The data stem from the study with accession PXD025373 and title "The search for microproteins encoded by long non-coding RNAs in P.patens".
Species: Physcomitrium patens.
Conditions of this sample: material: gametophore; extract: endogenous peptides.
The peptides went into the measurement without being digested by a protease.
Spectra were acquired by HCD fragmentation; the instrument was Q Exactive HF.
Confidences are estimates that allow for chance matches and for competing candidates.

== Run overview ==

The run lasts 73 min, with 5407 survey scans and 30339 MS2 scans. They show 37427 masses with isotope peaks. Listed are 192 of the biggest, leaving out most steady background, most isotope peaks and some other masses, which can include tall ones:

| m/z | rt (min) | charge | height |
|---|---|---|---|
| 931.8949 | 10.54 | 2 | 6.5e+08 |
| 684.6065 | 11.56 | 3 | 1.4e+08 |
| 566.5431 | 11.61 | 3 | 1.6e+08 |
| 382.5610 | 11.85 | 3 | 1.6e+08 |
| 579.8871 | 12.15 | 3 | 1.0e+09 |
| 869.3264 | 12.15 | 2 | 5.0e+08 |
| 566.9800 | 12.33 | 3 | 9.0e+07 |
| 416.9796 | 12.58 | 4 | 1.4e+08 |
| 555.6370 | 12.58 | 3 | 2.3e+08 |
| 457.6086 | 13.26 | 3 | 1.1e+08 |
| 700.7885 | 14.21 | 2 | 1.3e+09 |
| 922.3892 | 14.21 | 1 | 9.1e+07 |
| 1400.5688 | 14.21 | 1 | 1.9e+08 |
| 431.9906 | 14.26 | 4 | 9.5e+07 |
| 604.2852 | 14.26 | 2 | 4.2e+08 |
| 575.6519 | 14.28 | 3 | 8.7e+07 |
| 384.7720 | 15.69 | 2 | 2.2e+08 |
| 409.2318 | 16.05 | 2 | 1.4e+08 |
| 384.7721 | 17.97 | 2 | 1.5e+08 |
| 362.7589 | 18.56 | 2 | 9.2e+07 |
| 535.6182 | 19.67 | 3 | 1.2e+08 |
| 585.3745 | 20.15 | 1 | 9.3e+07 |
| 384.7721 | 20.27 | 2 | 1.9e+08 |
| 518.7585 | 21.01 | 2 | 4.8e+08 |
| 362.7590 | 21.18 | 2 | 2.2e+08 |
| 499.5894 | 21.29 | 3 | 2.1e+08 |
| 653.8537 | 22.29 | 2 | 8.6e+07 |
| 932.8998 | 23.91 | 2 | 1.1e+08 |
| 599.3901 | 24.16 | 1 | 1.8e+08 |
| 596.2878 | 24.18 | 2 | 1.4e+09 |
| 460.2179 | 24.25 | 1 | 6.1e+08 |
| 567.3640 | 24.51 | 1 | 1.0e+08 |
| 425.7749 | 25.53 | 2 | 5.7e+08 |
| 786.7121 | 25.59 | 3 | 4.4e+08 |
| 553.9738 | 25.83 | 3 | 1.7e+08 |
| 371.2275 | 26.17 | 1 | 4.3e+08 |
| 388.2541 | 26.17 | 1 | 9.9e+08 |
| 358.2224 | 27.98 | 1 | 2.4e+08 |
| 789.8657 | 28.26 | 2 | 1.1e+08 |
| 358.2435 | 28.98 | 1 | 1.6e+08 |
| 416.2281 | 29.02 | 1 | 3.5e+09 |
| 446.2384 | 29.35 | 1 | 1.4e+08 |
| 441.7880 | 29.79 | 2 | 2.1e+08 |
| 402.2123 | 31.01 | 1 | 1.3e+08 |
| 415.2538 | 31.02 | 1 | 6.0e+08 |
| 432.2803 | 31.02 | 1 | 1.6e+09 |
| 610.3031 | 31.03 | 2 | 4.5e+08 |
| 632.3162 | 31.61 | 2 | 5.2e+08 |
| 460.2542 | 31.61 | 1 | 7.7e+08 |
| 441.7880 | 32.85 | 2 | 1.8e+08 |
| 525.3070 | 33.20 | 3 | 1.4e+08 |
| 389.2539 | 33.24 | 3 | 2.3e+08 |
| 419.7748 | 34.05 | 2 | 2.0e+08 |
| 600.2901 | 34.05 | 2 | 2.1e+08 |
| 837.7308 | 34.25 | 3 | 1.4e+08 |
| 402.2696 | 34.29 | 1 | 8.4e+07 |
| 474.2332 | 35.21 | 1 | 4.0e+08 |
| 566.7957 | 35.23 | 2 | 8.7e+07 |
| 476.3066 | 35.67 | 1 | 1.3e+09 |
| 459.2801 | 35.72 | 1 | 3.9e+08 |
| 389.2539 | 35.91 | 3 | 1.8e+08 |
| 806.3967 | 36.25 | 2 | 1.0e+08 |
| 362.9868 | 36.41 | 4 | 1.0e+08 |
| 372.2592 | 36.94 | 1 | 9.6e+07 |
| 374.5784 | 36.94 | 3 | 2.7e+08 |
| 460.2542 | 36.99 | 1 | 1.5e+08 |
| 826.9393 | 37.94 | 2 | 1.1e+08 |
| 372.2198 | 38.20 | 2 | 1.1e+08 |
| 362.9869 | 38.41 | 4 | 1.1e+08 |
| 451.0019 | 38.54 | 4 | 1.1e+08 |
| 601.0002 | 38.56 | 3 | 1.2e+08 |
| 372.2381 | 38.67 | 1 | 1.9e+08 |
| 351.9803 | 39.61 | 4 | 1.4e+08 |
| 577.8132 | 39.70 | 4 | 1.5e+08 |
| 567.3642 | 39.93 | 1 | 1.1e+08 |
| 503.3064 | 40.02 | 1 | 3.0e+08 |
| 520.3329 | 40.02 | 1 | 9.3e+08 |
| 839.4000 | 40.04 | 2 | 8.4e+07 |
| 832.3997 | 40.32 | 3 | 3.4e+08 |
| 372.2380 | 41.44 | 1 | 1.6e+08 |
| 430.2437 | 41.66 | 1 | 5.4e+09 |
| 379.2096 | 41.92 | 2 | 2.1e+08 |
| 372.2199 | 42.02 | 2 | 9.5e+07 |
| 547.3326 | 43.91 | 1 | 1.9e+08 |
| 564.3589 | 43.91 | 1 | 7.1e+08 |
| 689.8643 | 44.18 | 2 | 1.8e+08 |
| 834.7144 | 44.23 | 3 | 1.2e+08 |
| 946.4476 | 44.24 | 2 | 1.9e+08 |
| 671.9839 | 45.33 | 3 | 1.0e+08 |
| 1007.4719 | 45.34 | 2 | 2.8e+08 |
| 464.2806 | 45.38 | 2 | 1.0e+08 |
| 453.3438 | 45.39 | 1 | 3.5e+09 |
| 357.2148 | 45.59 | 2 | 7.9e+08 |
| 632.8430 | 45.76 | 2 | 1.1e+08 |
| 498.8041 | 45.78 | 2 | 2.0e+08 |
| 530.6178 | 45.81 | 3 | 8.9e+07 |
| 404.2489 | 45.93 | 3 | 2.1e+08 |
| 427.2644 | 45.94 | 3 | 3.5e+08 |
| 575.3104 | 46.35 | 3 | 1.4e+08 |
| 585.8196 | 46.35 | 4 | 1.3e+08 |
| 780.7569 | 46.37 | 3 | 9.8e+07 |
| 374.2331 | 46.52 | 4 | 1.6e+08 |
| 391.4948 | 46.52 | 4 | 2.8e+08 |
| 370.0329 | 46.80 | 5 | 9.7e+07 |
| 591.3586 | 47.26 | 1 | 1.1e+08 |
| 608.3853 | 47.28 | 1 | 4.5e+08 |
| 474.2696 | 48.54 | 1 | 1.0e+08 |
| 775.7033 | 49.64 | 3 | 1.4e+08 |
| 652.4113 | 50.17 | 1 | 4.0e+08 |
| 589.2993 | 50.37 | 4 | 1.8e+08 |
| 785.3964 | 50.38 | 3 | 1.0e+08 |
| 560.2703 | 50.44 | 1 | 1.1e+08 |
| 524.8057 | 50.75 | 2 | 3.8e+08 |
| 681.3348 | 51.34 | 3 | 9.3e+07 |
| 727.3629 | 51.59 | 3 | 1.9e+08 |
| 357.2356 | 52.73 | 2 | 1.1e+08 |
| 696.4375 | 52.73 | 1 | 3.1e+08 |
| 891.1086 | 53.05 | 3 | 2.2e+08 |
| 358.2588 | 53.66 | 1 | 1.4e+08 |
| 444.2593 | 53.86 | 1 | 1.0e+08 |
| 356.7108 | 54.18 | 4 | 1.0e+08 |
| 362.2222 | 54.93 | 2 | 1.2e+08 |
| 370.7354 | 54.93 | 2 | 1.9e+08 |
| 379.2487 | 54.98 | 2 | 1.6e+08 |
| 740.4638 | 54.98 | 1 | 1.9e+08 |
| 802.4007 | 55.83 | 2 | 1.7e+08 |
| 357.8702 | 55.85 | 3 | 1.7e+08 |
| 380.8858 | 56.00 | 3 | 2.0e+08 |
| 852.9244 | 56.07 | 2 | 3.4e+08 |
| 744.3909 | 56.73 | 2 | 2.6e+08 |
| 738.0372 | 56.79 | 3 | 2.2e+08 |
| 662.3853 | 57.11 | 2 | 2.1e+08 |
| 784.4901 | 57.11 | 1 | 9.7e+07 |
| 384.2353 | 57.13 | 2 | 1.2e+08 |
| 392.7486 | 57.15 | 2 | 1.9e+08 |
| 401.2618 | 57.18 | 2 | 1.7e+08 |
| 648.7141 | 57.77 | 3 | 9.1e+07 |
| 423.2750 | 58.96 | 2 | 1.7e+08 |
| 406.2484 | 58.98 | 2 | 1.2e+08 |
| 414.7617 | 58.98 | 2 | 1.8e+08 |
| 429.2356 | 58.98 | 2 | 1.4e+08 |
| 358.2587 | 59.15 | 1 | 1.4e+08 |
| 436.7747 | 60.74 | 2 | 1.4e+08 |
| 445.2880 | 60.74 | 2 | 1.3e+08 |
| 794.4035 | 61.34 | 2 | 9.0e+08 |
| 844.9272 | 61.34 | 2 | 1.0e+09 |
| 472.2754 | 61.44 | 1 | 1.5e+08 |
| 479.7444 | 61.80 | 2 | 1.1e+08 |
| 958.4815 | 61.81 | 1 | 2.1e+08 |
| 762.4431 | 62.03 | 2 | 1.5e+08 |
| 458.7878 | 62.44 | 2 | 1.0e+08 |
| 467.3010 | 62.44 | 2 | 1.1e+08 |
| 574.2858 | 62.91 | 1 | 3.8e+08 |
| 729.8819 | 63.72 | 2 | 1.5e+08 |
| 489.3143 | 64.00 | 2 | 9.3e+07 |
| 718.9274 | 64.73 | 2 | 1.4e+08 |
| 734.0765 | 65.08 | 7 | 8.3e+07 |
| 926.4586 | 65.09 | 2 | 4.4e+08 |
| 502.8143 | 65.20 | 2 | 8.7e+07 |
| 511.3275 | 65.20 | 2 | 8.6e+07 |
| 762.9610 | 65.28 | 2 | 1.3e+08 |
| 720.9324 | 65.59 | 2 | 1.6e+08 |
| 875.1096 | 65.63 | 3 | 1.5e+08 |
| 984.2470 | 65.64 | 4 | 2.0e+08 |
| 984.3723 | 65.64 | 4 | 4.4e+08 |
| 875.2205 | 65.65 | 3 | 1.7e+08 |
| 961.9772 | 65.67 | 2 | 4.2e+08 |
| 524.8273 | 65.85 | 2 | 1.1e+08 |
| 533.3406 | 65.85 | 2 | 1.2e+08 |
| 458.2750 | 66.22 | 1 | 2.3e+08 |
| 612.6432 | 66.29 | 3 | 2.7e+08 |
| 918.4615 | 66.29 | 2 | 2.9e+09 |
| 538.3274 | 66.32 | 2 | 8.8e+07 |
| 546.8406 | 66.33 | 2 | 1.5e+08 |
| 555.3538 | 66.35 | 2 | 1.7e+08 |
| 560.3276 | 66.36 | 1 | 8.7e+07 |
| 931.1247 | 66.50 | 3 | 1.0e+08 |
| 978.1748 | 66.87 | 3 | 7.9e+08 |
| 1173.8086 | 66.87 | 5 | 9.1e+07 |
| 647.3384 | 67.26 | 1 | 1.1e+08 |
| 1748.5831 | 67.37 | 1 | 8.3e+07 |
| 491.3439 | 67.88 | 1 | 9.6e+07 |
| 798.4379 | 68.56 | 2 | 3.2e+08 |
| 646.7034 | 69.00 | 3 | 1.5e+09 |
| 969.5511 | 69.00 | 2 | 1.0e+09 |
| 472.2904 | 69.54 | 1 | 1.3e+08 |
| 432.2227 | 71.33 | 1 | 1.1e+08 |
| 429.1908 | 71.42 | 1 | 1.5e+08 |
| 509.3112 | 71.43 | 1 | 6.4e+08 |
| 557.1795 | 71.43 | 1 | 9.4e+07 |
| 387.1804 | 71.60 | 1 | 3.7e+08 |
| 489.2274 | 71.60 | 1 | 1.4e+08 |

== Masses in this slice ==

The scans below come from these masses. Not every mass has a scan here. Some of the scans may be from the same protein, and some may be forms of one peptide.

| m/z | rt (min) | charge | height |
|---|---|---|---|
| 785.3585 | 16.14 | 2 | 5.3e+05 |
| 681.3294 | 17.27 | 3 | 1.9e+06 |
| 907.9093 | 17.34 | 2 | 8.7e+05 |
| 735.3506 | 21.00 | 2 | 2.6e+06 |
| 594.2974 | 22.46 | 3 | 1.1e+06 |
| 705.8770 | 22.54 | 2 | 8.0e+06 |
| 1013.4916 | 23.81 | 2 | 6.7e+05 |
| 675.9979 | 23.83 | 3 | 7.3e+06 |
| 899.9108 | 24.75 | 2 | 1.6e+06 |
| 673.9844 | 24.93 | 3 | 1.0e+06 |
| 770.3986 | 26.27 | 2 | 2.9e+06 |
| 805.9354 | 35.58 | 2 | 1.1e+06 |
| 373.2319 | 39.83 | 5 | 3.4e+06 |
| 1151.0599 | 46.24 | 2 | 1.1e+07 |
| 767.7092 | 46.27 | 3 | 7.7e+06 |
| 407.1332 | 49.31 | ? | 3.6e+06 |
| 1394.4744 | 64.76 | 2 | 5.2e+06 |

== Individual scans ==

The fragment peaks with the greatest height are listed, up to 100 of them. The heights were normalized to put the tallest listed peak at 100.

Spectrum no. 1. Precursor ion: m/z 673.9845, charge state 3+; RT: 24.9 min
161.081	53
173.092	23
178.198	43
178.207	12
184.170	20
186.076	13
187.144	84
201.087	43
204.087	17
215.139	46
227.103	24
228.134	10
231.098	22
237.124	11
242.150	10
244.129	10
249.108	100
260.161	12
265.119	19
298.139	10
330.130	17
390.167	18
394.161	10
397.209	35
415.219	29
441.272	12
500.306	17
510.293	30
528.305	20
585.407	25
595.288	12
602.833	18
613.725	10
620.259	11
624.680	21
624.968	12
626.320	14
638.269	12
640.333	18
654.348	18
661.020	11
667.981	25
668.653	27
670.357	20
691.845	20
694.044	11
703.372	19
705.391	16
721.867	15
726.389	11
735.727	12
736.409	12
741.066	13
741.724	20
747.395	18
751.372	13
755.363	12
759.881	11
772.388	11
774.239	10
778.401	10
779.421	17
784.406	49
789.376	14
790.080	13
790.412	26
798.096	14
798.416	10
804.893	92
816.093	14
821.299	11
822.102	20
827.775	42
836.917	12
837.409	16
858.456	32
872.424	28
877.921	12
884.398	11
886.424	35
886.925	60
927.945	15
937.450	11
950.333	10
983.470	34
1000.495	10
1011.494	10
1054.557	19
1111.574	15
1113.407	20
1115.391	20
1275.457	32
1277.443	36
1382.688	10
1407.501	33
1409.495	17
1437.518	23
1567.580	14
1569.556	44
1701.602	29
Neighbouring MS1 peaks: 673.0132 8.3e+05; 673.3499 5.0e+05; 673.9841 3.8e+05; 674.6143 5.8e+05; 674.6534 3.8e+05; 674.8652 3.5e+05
Leading candidate: AEEPKAEEVKAEAPEYTE [0.99]
Source protein: Uncharacterized protein (LOC112275815, A9SVQ5)
Matched peaks:
249.108 y_2
638.269 y_5
201.087 b_2
330.130 b_3
626.320 b_6
755.363 b_7
884.398 b_8
983.470 b_9
1111.574 b_10
1382.688 b_13
691.845 b_13++
804.893 b_15++
886.424 b_16++
231.098 y_2-H2O
394.161 y_3-H2O
620.259 y_5-H2O
836.917 y_15-H2O++
837.409 y_15-NH3++
877.921 b_16-NH3++
927.945 b_17-H2O++
173.092 a_2
667.981 parent-H2O+++
298.139 int. EAP
390.167 int. PEY
654.348 int. PKAEEV
886.925 b_16++ M+1

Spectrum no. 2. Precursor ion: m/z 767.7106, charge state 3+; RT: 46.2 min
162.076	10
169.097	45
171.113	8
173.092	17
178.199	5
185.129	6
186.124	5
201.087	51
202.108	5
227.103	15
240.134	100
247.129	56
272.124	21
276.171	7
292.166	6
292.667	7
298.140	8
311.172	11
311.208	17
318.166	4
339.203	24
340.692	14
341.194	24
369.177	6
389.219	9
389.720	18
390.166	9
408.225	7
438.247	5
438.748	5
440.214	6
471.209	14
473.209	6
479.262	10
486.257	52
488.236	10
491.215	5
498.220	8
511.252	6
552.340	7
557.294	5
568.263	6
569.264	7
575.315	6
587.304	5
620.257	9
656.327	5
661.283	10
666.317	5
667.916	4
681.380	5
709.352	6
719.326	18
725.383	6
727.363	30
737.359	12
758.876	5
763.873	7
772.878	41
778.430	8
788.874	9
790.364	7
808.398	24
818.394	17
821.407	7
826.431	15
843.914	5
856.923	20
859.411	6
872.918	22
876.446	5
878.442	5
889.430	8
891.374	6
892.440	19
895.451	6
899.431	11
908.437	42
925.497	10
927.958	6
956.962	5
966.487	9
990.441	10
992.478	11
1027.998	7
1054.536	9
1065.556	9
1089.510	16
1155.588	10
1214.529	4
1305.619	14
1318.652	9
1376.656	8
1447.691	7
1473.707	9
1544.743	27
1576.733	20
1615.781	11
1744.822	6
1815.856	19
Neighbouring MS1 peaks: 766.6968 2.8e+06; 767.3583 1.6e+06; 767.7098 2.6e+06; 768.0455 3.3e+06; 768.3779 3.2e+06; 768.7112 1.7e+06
Leading candidate: AEAPEYTEVVKTEEPAAPAAVE [0.99]
Source protein: Uncharacterized protein (LOC112275815, A9SVQ5)
Matched peaks:
247.129 y_2
318.166 y_3
486.257 y_5
557.294 y_6
725.383 y_8
201.087 b_2
272.124 b_3
369.177 b_4
498.220 b_5
661.283 b_6
891.374 b_8
990.441 b_9
1089.510 b_10
1318.652 b_12
1447.691 b_13
1576.733 b_14
788.874 b_14++
1744.822 b_16
872.918 b_16++
1815.856 b_17
908.437 b_17++
956.962 b_18++
992.478 b_19++
1027.998 b_20++
899.431 b_17-H2O++
173.092 a_2
240.134 int. PAA
298.140 int. EAP
311.172 int. AAPA
339.203 int. PAAV
390.166 int. PEY
408.225 int. PAAPA
479.262 int. PAAPAA
488.236 int. KTEE
491.215 int. PEYT
620.257 int. PEYTE
719.326 int. PEYTEV

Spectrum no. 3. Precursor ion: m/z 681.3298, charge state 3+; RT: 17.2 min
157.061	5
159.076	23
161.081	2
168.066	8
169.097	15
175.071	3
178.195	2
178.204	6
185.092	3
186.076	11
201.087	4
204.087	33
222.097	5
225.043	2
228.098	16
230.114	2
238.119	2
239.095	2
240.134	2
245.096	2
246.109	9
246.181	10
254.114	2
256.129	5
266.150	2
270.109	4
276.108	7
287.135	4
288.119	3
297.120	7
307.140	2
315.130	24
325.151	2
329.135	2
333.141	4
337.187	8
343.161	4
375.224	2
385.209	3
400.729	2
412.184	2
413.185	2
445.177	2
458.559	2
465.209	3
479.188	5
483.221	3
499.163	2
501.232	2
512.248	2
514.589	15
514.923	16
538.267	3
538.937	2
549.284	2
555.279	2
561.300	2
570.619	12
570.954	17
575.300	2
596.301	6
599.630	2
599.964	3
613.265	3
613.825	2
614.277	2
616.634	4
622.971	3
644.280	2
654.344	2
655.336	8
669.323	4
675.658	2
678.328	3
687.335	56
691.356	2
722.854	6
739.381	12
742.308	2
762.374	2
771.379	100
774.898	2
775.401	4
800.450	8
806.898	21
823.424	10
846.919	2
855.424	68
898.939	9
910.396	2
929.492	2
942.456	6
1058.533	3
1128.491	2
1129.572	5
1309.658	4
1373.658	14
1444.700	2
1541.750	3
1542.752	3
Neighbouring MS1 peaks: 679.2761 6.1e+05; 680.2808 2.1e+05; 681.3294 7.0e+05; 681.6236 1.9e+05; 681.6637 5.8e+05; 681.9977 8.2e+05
Leading candidate: SASSPAPAPM(ox)AEEPKAEEVK [0.99]
Source protein: Uncharacterized protein (LOC112275815, A9SVQ5)
Matched peaks:
246.181 y_2
375.224 y_3
575.300 y_5
800.450 y_7
400.729 y_7++
929.492 y_8
1058.533 y_9
1129.572 y_10
1373.658 y_12
687.335 y_12++
1444.700 y_13
722.854 y_13++
1541.750 y_14
771.379 y_14++
806.898 y_15++
855.424 y_16++
898.939 y_17++
599.630 y_17+++
942.456 y_18++
159.076 b_2
246.109 b_3
333.141 b_4
501.232 b_6
669.323 b_8
1309.658 y_12-CH4SO
655.336 y_12-CH4SO++
678.328 y_12-H2O++
739.381 y_14-CH4SO++
762.374 y_14-H2O++
774.898 y_15-CH4SO++
823.424 y_16-CH4SO++
846.919 y_16-NH3++
228.098 b_3-H2O
315.130 b_4-H2O
412.184 b_5-H2O
483.221 b_6-H2O
675.658 parent-NH3+++
157.061 int. SS-H2O
169.097 int. PA
175.071 int. SS
185.092 int. SP
201.087 int. AE
238.119 int. SPA-H2O
240.134 int. APA
245.096 int. PM(ox)
256.129 int. SPA
266.150 int. PAP
337.187 int. PAPA
343.161 int. ASSP
413.185 int. PAPM(ox)
445.177 int. PM(ox)AE
555.279 int. PKAEE
613.265 int. PAPM(ox)AE
654.344 int. PKAEEV
599.964 y_17+++ M+1
1542.752 y_14 M+1

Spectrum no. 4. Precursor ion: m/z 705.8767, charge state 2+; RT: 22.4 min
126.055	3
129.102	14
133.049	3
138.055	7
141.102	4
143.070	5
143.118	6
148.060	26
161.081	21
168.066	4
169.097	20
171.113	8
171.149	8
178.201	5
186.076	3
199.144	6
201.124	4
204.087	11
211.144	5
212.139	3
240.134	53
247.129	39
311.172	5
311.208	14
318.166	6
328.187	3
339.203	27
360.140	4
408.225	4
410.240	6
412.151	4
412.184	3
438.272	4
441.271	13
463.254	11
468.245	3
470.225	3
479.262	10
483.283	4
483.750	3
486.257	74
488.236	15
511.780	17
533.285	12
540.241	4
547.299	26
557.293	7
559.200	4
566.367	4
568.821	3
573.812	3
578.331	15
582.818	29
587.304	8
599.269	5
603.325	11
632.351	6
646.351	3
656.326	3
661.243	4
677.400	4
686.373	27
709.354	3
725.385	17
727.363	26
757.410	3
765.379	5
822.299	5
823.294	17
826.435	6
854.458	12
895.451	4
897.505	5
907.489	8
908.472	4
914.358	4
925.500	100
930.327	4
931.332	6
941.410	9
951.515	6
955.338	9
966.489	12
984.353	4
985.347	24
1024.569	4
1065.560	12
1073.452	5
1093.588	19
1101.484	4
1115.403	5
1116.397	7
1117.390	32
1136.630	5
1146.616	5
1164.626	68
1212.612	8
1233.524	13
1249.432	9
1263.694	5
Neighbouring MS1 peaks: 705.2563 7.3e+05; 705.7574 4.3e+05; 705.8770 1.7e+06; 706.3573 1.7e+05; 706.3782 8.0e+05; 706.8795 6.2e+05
Compared with scan 2, this peptide measures about 890.37 Da lighter. The peaks in common include that scan's y_2, y_3, y_5, y_6 and y_8. Shifted by that mass, divided by the ion's charge: that scan's b_10 to 199.144 (b_2 here), b_14 to 686.373 (b_6 here), b_16 to 854.458 (b_8 here), b_17 to 925.500 (b_9 here), b_17++ to 463.254 (b_9++ here).
Leading candidate: VVKTEEPAAPAAVE [0.99]
Source protein: Uncharacterized protein (LOC112275815, A9SVQ5)
Matched peaks:
148.060 y_1
247.129 y_2
318.166 y_3
486.257 y_5
557.293 y_6
725.385 y_8
1212.612 y_12
199.144 b_2
686.373 b_6
854.458 b_8
925.500 b_9
463.254 b_9++
511.780 b_10++
1093.588 b_11
547.299 b_11++
1164.626 b_12
582.818 b_12++
1263.694 b_13
632.351 b_13++
468.245 y_5-H2O
907.489 b_9-H2O
908.472 b_9-NH3
1146.616 b_12-H2O
573.812 b_12-H2O++
171.149 a_2
897.505 a_9
1136.630 a_12
141.102 int. PA-CO
143.118 int. AV-CO
169.097 int. PA
171.113 int. AV
240.134 int. PAA
311.172 int. AAPA
339.203 int. PAAV
360.140 int. TEE
408.225 int. PAAPA
479.262 int. PAAPAA
488.236 int. KTEE

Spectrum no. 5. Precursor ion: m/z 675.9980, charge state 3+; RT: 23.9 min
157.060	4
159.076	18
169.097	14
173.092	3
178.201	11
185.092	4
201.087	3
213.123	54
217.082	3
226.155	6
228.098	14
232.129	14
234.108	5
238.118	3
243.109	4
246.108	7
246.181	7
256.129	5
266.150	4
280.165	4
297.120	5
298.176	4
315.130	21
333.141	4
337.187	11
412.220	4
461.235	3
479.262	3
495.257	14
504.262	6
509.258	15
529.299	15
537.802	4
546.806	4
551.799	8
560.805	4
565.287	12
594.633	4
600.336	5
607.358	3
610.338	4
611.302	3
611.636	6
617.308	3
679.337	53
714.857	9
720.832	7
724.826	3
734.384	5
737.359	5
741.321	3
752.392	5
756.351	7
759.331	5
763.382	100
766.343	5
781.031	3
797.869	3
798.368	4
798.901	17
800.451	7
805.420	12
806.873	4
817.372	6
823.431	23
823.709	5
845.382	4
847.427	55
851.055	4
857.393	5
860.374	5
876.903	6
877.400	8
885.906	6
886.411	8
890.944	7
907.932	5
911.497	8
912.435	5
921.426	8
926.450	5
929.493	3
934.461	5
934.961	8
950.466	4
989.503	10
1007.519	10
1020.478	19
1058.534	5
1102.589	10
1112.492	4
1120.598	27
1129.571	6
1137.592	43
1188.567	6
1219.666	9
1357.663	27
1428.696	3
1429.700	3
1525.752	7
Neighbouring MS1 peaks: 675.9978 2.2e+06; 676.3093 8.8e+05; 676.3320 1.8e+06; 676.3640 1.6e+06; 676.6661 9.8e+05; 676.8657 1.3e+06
Against scan 3, the neutral mass is about 16.00 Da lighter. Recurring here: that scan's b_2, b_3, b_4, y_2, y_7, y_8, y_9 and y_10. Shifted by that mass, divided by the ion's charge: that scan's y_12 to 1357.663, y_12++ to 679.337, y_13 to 1428.696, y_13++ to 714.857, y_14 to 1525.752.
Leading candidate: SASSPAPAPMAEEPKAEEVK [0.99]
Source protein: Uncharacterized protein (LOC112275815, A9SVQ5)
Matched peaks:
246.181 y_2
504.262 y_4
800.451 y_7
929.493 y_8
1058.534 y_9
1129.571 y_10
565.287 y_10++
1357.663 y_12
679.337 y_12++
1428.696 y_13
714.857 y_13++
1525.752 y_14
763.382 y_14++
798.901 y_15++
847.427 y_16++
890.944 y_17++
934.461 y_18++
159.076 b_2
246.108 b_3
333.141 b_4
228.098 b_3-H2O
315.130 b_4-H2O
817.372 b_17-H2O++
169.097 int. PA
173.092 int. AE-CO
185.092 int. SP
201.087 int. AE
226.155 int. PK
238.118 int. SPA-H2O
256.129 int. SPA
266.150 int. PAP
337.187 int. PAPA
934.961 y_18++ M+1
1429.700 y_13 M+1

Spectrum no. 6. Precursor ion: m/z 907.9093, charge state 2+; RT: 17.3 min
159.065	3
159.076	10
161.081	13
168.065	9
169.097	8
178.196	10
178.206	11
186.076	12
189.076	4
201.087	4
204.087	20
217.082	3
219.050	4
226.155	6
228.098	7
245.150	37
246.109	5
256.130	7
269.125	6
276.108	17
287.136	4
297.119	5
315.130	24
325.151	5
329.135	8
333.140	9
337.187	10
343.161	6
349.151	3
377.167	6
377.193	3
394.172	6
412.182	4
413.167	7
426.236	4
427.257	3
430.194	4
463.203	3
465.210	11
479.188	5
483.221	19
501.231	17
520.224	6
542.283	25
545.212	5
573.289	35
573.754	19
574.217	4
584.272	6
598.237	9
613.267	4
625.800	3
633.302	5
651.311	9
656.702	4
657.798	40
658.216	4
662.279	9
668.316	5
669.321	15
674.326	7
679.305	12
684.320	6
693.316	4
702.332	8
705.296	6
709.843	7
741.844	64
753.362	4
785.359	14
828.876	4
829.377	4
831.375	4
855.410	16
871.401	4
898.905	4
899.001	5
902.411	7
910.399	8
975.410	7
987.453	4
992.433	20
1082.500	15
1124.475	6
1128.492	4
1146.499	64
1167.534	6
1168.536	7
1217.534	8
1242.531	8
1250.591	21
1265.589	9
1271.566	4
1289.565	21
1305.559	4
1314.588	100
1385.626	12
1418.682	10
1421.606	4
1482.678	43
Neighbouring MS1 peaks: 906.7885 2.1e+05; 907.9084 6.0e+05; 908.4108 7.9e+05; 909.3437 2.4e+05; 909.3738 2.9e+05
Against scan 3, this peptide measures about 227.16 Da lighter. Shared peaks include that scan's b_2, b_3, b_4, b_6 and b_8. Moved by the same mass: that scan's y_7 to 573.289 (y_5 here), y_8 to 702.332 (y_6 here), y_9 to 831.375 (y_7 here), y_10 to 902.411 (y_8 here), y_12 to 1146.499 (y_10 here).
Leading candidate: SASSPAPAPM(ox)AEEPKAEE [0.99]
Source protein: Uncharacterized protein (LOC112275815, A9SVQ5)
Matched peaks:
573.289 y_5
702.332 y_6
831.375 y_7
902.411 y_8
1146.499 y_10
573.754 y_10++
1217.534 y_11
1314.588 y_12
657.798 y_12++
1385.626 y_13
693.316 y_13++
1482.678 y_14
741.844 y_14++
785.359 y_15++
828.876 y_16++
159.076 b_2
246.109 b_3
333.140 b_4
430.194 b_5
501.231 b_6
669.321 b_8
1242.531 b_13
684.320 y_6-H2O
1082.500 y_10-CH4SO
1128.492 y_10-H2O
1250.591 y_12-CH4SO
625.800 y_12-CH4SO++
1418.682 y_14-CH4SO
709.843 y_14-CH4SO++
753.362 y_15-CH4SO++
228.098 b_3-H2O
315.130 b_4-H2O
412.182 b_5-H2O
483.221 b_6-H2O
651.311 b_8-H2O
898.905 parent-H2O++
169.097 int. PA
201.087 int. AE
226.155 int. PK
256.130 int. SPA
337.187 int. PAPA
343.161 int. ASSP
426.236 int. EPKA
574.217 int. PM(ox)AEE
613.267 int. PAPM(ox)AE
829.377 y_16++ M+1

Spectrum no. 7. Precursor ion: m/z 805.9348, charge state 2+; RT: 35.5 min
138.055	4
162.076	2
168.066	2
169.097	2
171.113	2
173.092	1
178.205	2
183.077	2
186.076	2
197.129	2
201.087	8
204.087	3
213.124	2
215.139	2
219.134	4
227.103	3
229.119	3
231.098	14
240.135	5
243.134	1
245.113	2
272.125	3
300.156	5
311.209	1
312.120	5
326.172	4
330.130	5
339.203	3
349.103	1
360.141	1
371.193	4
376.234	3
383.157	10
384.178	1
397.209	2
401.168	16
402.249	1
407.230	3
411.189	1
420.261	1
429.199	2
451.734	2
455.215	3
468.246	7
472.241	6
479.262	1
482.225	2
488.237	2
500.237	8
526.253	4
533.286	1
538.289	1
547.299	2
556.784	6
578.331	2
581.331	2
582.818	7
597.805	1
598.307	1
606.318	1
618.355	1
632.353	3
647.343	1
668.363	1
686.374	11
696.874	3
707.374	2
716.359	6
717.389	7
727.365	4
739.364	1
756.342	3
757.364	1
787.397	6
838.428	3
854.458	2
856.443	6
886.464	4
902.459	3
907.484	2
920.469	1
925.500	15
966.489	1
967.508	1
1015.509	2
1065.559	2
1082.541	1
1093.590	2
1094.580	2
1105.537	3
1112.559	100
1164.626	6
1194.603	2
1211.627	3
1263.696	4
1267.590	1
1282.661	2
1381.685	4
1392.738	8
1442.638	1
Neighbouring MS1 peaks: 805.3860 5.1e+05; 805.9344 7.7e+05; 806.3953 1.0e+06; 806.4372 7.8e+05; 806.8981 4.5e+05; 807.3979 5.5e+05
Compared with scan 4, the neutral mass is about 200.12 Da heavier. The peaks in common include scan 4's b_8, b_9, b_11, b_11++, b_12, b_12++, b_13 and b_13++.
Leading candidate: VVKTEEPAAPAAVEIS [0.90]
Source protein: Uncharacterized protein (LOC112275815, A9SVQ5)
Matched peaks:
219.134 y_2
686.374 b_6
854.458 b_8
925.500 b_9
1093.590 b_11
547.299 b_11++
1164.626 b_12
582.818 b_12++
1263.696 b_13
632.353 b_13++
1392.738 b_14
696.874 b_14++
668.363 b_6-H2O
907.484 b_9-H2O
538.289 b_11-H2O++
Probably co-isolated: EAEAVPEVAPEVESR [z=2] - b_2 201.087, b_3 330.130, b_4 401.168, b_5 500.237, y_6 716.359, y_7 787.397, y_8 886.464, y_9 1015.509, y_10 1112.559, y_11 1211.627, y_12 1282.661

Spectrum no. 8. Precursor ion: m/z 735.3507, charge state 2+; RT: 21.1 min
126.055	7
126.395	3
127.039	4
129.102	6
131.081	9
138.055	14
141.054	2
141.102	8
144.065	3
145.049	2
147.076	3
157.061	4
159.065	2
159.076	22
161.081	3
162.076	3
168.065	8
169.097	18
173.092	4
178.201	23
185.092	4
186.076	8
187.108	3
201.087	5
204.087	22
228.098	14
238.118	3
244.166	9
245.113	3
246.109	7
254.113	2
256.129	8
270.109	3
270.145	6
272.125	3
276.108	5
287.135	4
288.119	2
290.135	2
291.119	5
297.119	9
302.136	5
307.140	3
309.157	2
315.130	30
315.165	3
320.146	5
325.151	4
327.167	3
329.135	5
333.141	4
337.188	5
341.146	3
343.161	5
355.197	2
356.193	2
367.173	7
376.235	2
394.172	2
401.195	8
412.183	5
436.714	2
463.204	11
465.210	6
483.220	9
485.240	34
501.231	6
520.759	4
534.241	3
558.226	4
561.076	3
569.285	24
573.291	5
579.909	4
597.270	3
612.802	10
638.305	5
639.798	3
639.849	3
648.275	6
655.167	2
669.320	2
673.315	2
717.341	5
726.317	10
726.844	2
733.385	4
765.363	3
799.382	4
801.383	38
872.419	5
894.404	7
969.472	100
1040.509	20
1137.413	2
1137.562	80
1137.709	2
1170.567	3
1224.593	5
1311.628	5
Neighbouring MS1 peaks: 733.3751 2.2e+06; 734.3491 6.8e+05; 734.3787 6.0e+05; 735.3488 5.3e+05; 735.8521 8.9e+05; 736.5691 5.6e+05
Relative to scan 5, this peptide measures about 556.29 Da lighter. Recurring here: scan 5's b_2, b_3 and b_4. Moved by the same mass, divided by the ion's charge: scan 5's y_7 to 244.166 (y_2 here), y_10 to 573.291 (y_5 here), y_12 to 801.383 (y_7 here), y_12++ to 401.195 (y_7++ here), y_13 to 872.419 (y_8 here).
Leading candidate: SASSPAPAPMAEEPK [0.99]
Source protein: Uncharacterized protein (LOC112275815, A9SVQ5)
Matched peaks:
244.166 y_2
573.291 y_5
801.383 y_7
401.195 y_7++
872.419 y_8
436.714 y_8++
969.472 y_9
485.240 y_9++
1040.509 y_10
520.759 y_10++
1137.562 y_11
569.285 y_11++
1224.593 y_12
612.802 y_12++
1311.628 y_13
159.076 b_2
246.109 b_3
333.141 b_4
501.231 b_6
669.320 b_8
129.102 y_1-H2O
355.197 y_3-H2O
228.098 b_3-H2O
315.130 b_4-H2O
412.183 b_5-H2O
483.220 b_6-H2O
131.081 a_2
726.844 parent-NH3++
141.102 int. PA-CO
169.097 int. PA
173.092 int. AE-CO
185.092 int. SP
201.087 int. AE
238.118 int. SPA-H2O
254.113 int. SSP-H2O
256.129 int. SPA
272.125 int. SSP
337.188 int. PAPA
343.161 int. ASSP
558.226 int. PMAEE
597.270 int. PAPMAE

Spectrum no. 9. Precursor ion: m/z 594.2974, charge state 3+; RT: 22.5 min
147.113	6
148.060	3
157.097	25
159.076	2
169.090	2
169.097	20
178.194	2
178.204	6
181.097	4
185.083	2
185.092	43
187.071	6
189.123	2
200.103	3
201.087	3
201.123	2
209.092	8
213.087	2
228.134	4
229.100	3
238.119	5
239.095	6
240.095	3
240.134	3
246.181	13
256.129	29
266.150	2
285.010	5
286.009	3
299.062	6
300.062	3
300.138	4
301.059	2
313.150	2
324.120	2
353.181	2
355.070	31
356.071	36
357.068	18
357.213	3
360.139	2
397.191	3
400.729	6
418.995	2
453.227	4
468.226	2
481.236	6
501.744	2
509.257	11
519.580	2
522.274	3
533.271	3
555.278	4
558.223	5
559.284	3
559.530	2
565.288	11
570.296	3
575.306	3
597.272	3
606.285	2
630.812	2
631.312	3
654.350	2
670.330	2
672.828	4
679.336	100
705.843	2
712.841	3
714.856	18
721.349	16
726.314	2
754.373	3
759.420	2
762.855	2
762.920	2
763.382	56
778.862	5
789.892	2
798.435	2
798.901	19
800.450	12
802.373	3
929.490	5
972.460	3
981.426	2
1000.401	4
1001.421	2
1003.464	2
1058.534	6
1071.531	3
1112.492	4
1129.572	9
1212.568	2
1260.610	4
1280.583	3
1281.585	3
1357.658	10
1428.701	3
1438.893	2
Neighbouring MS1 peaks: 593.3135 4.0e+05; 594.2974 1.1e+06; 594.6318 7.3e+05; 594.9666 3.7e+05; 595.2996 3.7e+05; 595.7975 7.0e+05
Against scan 5, the neutral mass is about 245.10 Da lighter. Shared peaks include that scan's y_10, y_10++, y_12, y_12++, y_13, y_13++, y_14++ and y_15++.
Leading candidate: SPAPAPMAEEPKAEEVK [0.99]
Source protein: Uncharacterized protein (LOC112275815, A9SVQ5)
Matched peaks:
147.113 y_1
246.181 y_2
575.306 y_5
800.450 y_7
400.729 y_7++
929.490 y_8
1058.534 y_9
1129.572 y_10
565.288 y_10++
1260.610 y_11
630.812 y_11++
1357.658 y_12
679.336 y_12++
1428.701 y_13
714.856 y_13++
763.382 y_14++
509.257 y_14+++
798.901 y_15++
185.092 b_2
256.129 b_3
353.181 b_4
981.426 b_10
357.213 y_3-H2O
670.330 y_12-H2O++
705.843 y_13-H2O++
754.373 y_14-H2O++
789.892 y_15-H2O++
238.119 b_3-H2O
157.097 a_2
228.134 a_3
169.097 int. PA
201.087 int. AE
229.100 int. PM
240.134 int. APA
266.150 int. PAP
300.138 int. APM
397.191 int. PAPM
468.226 int. PAPMA
555.278 int. PKAEE
558.223 int. PMAEE
597.272 int. PAPMAE
631.312 y_11++ M+1

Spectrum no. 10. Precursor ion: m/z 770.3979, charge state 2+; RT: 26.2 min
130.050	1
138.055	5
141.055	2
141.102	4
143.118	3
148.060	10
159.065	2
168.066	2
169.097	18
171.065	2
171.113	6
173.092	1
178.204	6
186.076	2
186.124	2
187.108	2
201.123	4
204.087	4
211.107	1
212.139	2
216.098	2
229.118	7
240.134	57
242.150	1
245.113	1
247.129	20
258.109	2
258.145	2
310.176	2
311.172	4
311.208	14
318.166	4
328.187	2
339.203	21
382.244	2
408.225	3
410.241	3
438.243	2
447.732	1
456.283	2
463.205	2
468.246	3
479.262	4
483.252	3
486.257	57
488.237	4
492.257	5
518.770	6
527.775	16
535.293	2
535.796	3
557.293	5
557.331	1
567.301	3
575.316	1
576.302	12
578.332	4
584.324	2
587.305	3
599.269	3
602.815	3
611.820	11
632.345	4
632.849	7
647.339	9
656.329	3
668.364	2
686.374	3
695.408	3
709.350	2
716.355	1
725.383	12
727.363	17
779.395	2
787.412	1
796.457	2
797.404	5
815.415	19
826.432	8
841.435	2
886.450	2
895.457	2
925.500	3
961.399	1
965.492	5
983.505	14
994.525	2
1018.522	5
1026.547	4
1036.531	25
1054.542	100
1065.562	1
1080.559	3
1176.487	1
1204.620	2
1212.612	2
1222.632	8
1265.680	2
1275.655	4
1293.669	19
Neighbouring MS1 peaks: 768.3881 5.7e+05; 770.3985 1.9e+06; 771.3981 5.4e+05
Compared with scan 4, this peptide measures about 129.04 Da heavier. The peaks in common include scan 4's y_1, y_2, y_3, y_5, y_6, y_8 and y_12. Shifted by that mass, divided by the ion's charge: scan 4's b_2 to 328.187 (b_3 here), b_6 to 815.415 (b_7 here), b_8 to 983.505 (b_9 here), b_9 to 1054.542 (b_10 here), b_9++ to 527.775 (b_10++ here).
Leading candidate: EVVKTEEPAAPAAVE [0.99]
Source protein: Uncharacterized protein (LOC112275815, A9SVQ5)
Matched peaks:
148.060 y_1
247.129 y_2
318.166 y_3
486.257 y_5
557.293 y_6
725.383 y_8
1212.612 y_12
229.118 b_2
328.187 b_3
456.283 b_4
557.331 b_5
686.374 b_6
815.415 b_7
983.505 b_9
492.257 b_9++
1054.542 b_10
527.775 b_10++
576.302 b_11++
1222.632 b_12
611.820 b_12++
1293.669 b_13
647.339 b_13++
130.050 y_1-H2O
468.246 y_5-H2O
211.107 b_2-H2O
310.176 b_3-H2O
668.364 b_6-H2O
797.404 b_7-H2O
447.732 b_8-H2O++
965.492 b_9-H2O
483.252 b_9-H2O++
1036.531 b_10-H2O
518.770 b_10-H2O++
567.301 b_11-H2O++
1204.620 b_12-H2O
602.815 b_12-H2O++
1275.655 b_13-H2O
201.123 a_2
1026.547 a_10
1265.680 a_13
141.102 int. PA-CO
143.118 int. AV-CO
169.097 int. PA
171.113 int. AV
240.134 int. PAA
242.150 int. AAV
311.172 int. AAPA
339.203 int. PAAV
408.225 int. PAAPA
479.262 int. PAAPAA
488.237 int. KTEE

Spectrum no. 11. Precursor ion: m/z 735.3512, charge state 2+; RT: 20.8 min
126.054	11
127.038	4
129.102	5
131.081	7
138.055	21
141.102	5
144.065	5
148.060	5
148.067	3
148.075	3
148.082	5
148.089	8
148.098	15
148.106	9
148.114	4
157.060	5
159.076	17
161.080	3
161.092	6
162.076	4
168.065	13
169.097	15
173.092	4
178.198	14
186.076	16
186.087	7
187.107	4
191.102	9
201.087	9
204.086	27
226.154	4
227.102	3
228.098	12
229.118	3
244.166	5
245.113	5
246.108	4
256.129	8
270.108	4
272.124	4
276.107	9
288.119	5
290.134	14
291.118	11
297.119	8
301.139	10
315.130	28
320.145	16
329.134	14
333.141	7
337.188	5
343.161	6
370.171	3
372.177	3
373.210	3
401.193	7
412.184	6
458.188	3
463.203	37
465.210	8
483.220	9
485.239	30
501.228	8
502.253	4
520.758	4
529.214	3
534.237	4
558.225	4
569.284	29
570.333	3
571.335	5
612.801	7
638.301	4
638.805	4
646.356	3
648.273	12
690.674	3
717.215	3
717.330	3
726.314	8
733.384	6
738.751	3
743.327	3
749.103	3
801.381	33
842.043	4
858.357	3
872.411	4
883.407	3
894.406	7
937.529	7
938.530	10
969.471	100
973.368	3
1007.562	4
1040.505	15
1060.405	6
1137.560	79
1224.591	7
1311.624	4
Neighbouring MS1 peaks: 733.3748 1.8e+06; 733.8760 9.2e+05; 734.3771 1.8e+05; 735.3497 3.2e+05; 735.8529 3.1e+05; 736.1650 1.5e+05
The same precursor as scan 8 and at about the same time. Recurring here: that scan's y_9++, y_10, y_10++, y_11, y_11++, y_12, y_12++ and y_13.
Leading candidate: SASSPAPAPMAEEPK [0.99]
Source protein: Uncharacterized protein (LOC112275815, A9SVQ5)
Matched peaks:
244.166 y_2
373.210 y_3
502.253 y_4
801.381 y_7
401.193 y_7++
872.411 y_8
969.471 y_9
485.239 y_9++
1040.505 y_10
520.758 y_10++
1137.560 y_11
569.284 y_11++
1224.591 y_12
612.801 y_12++
1311.624 y_13
159.076 b_2
246.108 b_3
333.141 b_4
501.228 b_6
129.102 y_1-H2O
226.154 y_2-H2O
228.098 b_3-H2O
315.130 b_4-H2O
412.184 b_5-H2O
483.220 b_6-H2O
131.081 a_2
141.102 int. PA-CO
169.097 int. PA
173.092 int. AE-CO
201.087 int. AE
227.102 int. EP
256.129 int. SPA
272.124 int. SSP
337.188 int. PAPA
343.161 int. ASSP
558.225 int. PMAEE

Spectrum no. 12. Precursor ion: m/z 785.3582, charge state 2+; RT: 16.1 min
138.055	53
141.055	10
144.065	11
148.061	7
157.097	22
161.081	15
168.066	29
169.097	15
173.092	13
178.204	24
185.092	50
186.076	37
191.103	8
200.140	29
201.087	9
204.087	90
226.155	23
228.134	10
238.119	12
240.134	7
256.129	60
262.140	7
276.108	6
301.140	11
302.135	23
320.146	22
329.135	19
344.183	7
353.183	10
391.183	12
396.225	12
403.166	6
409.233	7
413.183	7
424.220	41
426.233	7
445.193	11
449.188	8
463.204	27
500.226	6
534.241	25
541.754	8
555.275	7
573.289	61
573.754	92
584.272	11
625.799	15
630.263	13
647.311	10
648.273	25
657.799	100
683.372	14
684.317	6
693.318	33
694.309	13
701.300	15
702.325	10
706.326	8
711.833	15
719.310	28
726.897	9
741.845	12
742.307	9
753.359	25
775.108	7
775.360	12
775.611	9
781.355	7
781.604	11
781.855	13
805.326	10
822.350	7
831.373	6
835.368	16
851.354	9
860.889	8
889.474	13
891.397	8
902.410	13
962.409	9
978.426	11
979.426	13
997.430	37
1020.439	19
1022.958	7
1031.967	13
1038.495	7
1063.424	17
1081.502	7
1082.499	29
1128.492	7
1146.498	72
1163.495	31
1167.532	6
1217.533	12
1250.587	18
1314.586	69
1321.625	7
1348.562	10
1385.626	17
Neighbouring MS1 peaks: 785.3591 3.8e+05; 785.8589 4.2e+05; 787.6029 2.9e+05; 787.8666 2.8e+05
Relative to scan 6, this peptide measures about 245.10 Da lighter. Shared peaks include that scan's y_10, y_10++, y_11, y_12, y_12++, y_13, y_13++ and y_14++. Shifted by that mass: that scan's b_5 to 185.092 (b_2 here), b_6 to 256.129 (b_3 here), b_8 to 424.220 (b_5 here), b_13 to 997.430 (b_10 here).
Leading candidate: SPAPAPM(ox)AEEPKAEE [0.99]
Source protein: Uncharacterized protein (LOC112275815, A9SVQ5)
Matched peaks:
148.061 y_1
573.289 y_5
702.325 y_6
831.373 y_7
902.410 y_8
1146.498 y_10
573.754 y_10++
1217.533 y_11
1314.586 y_12
657.799 y_12++
1385.626 y_13
693.318 y_13++
741.845 y_14++
185.092 b_2
256.129 b_3
353.183 b_4
424.220 b_5
997.430 b_10
647.311 b_13++
711.833 b_14++
555.275 y_5-H2O
684.317 y_6-H2O
1082.499 y_10-CH4SO
1128.492 y_10-H2O
541.754 y_10-CH4SO++
1250.587 y_12-CH4SO
625.799 y_12-CH4SO++
1321.625 y_13-CH4SO
238.119 b_3-H2O
979.426 b_10-H2O
157.097 a_2
228.134 a_3
396.225 a_5
753.359 parent-CH4SO++
169.097 int. PA
173.092 int. AE-CO
200.140 int. KA
201.087 int. AE
226.155 int. PK
240.134 int. APA
413.183 int. PAPM(ox)
426.233 int. EPKA

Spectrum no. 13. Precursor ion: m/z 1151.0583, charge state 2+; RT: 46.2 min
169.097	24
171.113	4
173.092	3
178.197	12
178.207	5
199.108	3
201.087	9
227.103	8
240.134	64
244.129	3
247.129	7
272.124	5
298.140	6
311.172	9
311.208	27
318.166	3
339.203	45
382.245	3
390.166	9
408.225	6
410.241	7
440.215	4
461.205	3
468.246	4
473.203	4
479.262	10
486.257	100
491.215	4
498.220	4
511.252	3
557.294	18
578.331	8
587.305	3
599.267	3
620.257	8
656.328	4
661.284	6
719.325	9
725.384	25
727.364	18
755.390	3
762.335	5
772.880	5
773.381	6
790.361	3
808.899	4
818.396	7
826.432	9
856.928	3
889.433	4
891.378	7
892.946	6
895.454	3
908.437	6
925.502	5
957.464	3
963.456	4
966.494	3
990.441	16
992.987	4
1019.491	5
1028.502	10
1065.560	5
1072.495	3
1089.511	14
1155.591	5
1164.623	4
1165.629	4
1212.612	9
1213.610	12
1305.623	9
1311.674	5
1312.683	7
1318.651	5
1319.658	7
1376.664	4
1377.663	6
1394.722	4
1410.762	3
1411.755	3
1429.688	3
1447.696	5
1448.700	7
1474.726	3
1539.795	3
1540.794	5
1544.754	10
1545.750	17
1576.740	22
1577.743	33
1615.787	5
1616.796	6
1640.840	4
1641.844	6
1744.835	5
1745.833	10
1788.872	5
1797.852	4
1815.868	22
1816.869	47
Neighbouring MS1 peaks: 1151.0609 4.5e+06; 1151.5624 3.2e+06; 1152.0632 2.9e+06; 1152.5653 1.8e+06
Same neutral mass as scan 2, at another charge and at about the same time. Shared peaks include scan 2's b_16, b_17, b_17++, y_2, y_3, y_5, y_6 and y_8.
Leading candidate: AEAPEYTEVVKTEEPAAPAAVE [0.99]
Source protein: Uncharacterized protein (LOC112275815, A9SVQ5)
Matched peaks:
247.129 y_2
318.166 y_3
486.257 y_5
557.294 y_6
725.384 y_8
1212.612 y_12
1311.674 y_13
1410.762 y_14
1539.795 y_15
1640.840 y_16
201.087 b_2
272.124 b_3
498.220 b_5
661.284 b_6
762.335 b_7
891.378 b_8
990.441 b_9
1089.511 b_10
1318.651 b_12
1447.696 b_13
1576.740 b_14
1744.835 b_16
1815.868 b_17
908.437 b_17++
468.246 y_5-H2O
1429.688 b_13-H2O
1797.852 b_17-H2O
1019.491 b_20-NH3++
173.092 a_2
244.129 a_3
240.134 int. PAA
298.140 int. EAP
311.172 int. AAPA
339.203 int. PAAV
390.166 int. PEY
408.225 int. PAAPA
461.205 int. APEY
479.262 int. PAAPAA
491.215 int. PEYT
620.257 int. PEYTE
719.325 int. PEYTEV
1213.610 y_12 M+1
1312.683 y_13 M+1
1319.658 b_12 M+1
1411.755 y_14 M+1
1448.700 b_13 M+1
1540.794 y_15 M+1
1577.743 b_14 M+1
1641.844 y_16 M+1
1745.833 b_16 M+1

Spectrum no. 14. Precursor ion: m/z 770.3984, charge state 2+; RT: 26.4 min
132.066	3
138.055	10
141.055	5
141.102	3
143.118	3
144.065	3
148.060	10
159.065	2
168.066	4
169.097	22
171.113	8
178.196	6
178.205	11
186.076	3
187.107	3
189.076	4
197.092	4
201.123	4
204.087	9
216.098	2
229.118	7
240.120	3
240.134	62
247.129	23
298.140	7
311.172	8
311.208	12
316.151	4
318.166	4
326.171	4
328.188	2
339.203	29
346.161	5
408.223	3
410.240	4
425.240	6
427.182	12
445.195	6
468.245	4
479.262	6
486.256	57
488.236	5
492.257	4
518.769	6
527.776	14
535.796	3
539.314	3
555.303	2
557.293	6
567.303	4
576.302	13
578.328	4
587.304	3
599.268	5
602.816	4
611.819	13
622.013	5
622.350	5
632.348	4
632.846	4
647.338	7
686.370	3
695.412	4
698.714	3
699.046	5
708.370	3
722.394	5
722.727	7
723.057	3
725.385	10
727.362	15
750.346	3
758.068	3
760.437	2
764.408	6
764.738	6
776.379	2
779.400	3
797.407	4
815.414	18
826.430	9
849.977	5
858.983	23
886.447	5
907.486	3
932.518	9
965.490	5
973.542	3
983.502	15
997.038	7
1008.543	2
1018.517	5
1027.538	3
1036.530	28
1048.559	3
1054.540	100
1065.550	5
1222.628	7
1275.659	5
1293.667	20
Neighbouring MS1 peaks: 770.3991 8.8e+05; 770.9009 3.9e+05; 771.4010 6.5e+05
The same precursor as scan 10 and at about the same time. Shared peaks include that scan's b_13, b_13++, y_1, y_2, y_3, y_5, y_6 and y_8.
Leading candidate: EVVKTEEPAAPAAVE [0.99]
Source protein: Uncharacterized protein (LOC112275815, A9SVQ5)
Matched peaks:
148.060 y_1
247.129 y_2
318.166 y_3
486.256 y_5
557.293 y_6
725.385 y_8
229.118 b_2
328.188 b_3
686.370 b_6
815.414 b_7
983.502 b_9
492.257 b_9++
1054.540 b_10
527.776 b_10++
576.302 b_11++
1222.628 b_12
611.819 b_12++
1293.667 b_13
647.338 b_13++
468.245 y_5-H2O
539.314 b_5-H2O
797.407 b_7-H2O
965.490 b_9-H2O
1036.530 b_10-H2O
518.769 b_10-H2O++
602.816 b_12-H2O++
1275.659 b_13-H2O
201.123 a_2
141.102 int. PA-CO
143.118 int. AV-CO
169.097 int. PA
171.113 int. AV
240.134 int. PAA
298.140 int. EPA
311.172 int. AAPA
339.203 int. PAAV
408.223 int. PAAPA
427.182 int. EEPA
479.262 int. PAAPAA
488.236 int. KTEE

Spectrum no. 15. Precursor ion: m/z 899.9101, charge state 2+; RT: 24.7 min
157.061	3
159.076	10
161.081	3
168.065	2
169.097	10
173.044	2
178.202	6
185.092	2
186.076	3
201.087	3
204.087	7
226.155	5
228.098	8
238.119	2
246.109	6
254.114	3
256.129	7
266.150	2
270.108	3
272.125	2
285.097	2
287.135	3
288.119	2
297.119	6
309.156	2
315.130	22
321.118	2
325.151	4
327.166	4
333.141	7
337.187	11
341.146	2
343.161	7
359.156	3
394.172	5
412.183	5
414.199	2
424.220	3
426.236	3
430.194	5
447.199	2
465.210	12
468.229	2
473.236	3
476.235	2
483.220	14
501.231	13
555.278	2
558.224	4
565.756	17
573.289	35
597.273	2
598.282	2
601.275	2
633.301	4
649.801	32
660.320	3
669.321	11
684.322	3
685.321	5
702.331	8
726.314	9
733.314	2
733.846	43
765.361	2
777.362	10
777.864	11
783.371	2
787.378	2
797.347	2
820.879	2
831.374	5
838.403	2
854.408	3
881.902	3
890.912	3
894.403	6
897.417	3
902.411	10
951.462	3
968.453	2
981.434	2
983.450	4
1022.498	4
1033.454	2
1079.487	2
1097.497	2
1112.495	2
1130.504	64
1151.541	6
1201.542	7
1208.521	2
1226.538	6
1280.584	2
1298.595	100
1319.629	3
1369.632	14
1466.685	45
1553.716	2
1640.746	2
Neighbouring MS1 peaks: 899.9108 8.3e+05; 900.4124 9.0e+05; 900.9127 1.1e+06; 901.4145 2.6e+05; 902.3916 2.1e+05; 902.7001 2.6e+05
Compared with scan 6, the neutral mass is about 16.00 Da lighter. Shared peaks include scan 6's b_4, b_5, b_6, b_8, y_5, y_6, y_7 and y_8. Shifted by that mass, divided by the ion's charge: scan 6's b_13 to 1226.538, y_10 to 1130.504, y_10++ to 565.756, y_11 to 1201.542, y_12 to 1298.595.
Leading candidate: SASSPAPAPMAEEPKAEE [0.99]
Source protein: Uncharacterized protein (LOC112275815, A9SVQ5)
Matched peaks:
476.235 y_4
573.289 y_5
702.331 y_6
831.374 y_7
902.411 y_8
1033.454 y_9
1130.504 y_10
565.756 y_10++
1201.542 y_11
601.275 y_11++
1298.595 y_12
649.801 y_12++
1369.632 y_13
685.321 y_13++
1466.685 y_14
733.846 y_14++
1553.716 y_15
777.362 y_15++
1640.746 y_16
820.879 y_16++
159.076 b_2
246.109 b_3
333.141 b_4
430.194 b_5
501.231 b_6
598.282 b_7
669.321 b_8
897.417 b_10
968.453 b_11
1097.497 b_12
1226.538 b_13
555.278 y_5-H2O
684.322 y_6-H2O
1112.495 y_10-H2O
1280.584 y_12-H2O
228.098 b_3-H2O
315.130 b_4-H2O
412.183 b_5-H2O
483.220 b_6-H2O
1079.487 b_12-H2O
1208.521 b_13-H2O
473.236 a_6
890.912 parent-H2O++
169.097 int. PA
185.092 int. SP
201.087 int. AE
226.155 int. PK
238.119 int. SPA-H2O
254.114 int. SSP-H2O
256.129 int. SPA
266.150 int. PAP
272.125 int. SSP
337.187 int. PAPA
343.161 int. ASSP
426.236 int. EPKA
468.229 int. PAPMA
558.224 int. PMAEE
597.273 int. PAPMAE
777.864 y_15++ M+1

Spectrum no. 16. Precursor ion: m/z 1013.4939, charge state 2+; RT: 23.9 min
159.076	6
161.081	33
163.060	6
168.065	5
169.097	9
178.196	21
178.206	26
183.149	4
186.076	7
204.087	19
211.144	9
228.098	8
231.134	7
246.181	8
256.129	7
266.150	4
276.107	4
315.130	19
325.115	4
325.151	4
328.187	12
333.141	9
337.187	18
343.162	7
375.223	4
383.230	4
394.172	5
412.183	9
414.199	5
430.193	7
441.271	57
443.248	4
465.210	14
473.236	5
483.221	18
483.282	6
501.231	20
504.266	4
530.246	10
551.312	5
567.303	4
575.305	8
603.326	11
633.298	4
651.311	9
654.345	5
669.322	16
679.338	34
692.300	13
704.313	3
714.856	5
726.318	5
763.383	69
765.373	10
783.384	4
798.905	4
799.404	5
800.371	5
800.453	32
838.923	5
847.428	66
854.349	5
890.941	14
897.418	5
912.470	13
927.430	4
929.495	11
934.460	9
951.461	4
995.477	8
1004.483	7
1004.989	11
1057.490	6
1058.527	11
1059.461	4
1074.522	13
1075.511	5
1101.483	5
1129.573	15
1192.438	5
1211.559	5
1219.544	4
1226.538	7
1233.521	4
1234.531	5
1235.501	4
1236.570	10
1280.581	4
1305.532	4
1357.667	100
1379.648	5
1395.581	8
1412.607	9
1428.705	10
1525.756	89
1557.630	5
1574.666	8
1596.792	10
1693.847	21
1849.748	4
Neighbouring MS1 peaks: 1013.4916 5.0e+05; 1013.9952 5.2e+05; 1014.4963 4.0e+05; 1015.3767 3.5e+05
Same neutral mass as scan 5, in a different charge state and at about the same time. Recurring here: that scan's y_13, y_13++, y_14, y_14++, y_15++, y_16++, y_17++ and y_18++.
Leading candidate: SASSPAPAPMAEEPKAEEVK [0.99]
Source protein: Uncharacterized protein (LOC112275815, A9SVQ5)
Matched peaks:
246.181 y_2
375.223 y_3
504.266 y_4
575.305 y_5
800.453 y_7
929.495 y_8
1058.527 y_9
1129.573 y_10
1357.667 y_12
679.338 y_12++
1428.705 y_13
714.856 y_13++
1525.756 y_14
763.383 y_14++
1596.792 y_15
798.905 y_15++
1693.847 y_16
847.428 y_16++
890.941 y_17++
934.460 y_18++
159.076 b_2
333.141 b_4
430.193 b_5
501.231 b_6
669.322 b_8
897.418 b_10
1226.538 b_13
912.470 y_8-NH3
228.098 b_3-H2O
315.130 b_4-H2O
412.183 b_5-H2O
483.221 b_6-H2O
651.311 b_8-H2O
473.236 a_6
1004.483 parent-H2O++
1004.989 parent-NH3++
169.097 int. PA
256.129 int. SPA
266.150 int. PAP
337.187 int. PAPA
343.162 int. ASSP
654.345 int. PKAEEV
799.404 y_15++ M+1

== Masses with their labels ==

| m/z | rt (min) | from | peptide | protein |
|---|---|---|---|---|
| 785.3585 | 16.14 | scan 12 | SPAPAPM(ox)AEEPKAEE | Uncharacterized protein (A9SVQ5) |
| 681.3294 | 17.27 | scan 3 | SASSPAPAPM(ox)AEEPKAEEVK | Uncharacterized protein (A9SVQ5) |
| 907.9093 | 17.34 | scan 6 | SASSPAPAPM(ox)AEEPKAEE | Uncharacterized protein (A9SVQ5) |
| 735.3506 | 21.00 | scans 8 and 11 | SASSPAPAPMAEEPK | Uncharacterized protein (A9SVQ5) |
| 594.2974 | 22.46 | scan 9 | SPAPAPMAEEPKAEEVK | Uncharacterized protein (A9SVQ5) |
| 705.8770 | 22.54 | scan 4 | VVKTEEPAAPAAVE | Uncharacterized protein (A9SVQ5) |
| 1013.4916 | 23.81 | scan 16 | SASSPAPAPMAEEPKAEEVK | Uncharacterized protein (A9SVQ5) |
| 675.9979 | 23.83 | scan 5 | SASSPAPAPMAEEPKAEEVK | Uncharacterized protein (A9SVQ5) |
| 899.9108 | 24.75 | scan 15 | SASSPAPAPMAEEPKAEE | Uncharacterized protein (A9SVQ5) |
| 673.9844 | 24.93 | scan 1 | AEEPKAEEVKAEAPEYTE | Uncharacterized protein (A9SVQ5) |
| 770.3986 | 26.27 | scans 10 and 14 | EVVKTEEPAAPAAVE | Uncharacterized protein (A9SVQ5) |
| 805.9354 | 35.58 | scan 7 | VVKTEEPAAPAAVEIS | Uncharacterized protein (A9SVQ5) |
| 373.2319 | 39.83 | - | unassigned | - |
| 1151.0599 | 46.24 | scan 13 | AEAPEYTEVVKTEEPAAPAAVE | Uncharacterized protein (A9SVQ5) |
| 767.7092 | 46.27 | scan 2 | AEAPEYTEVVKTEEPAAPAAVE | Uncharacterized protein (A9SVQ5) |
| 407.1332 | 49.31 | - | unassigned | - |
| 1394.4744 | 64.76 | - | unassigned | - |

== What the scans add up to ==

- Scans 1, 2, 3, 4, 5, 6, 7, 8, 9, 10, 11, 12, 13, 14, 15 and 16: 10 peptides of Uncharacterized protein (LOC112275815, A9SVQ5). These scans cover residues 27-70 of its 365 residues.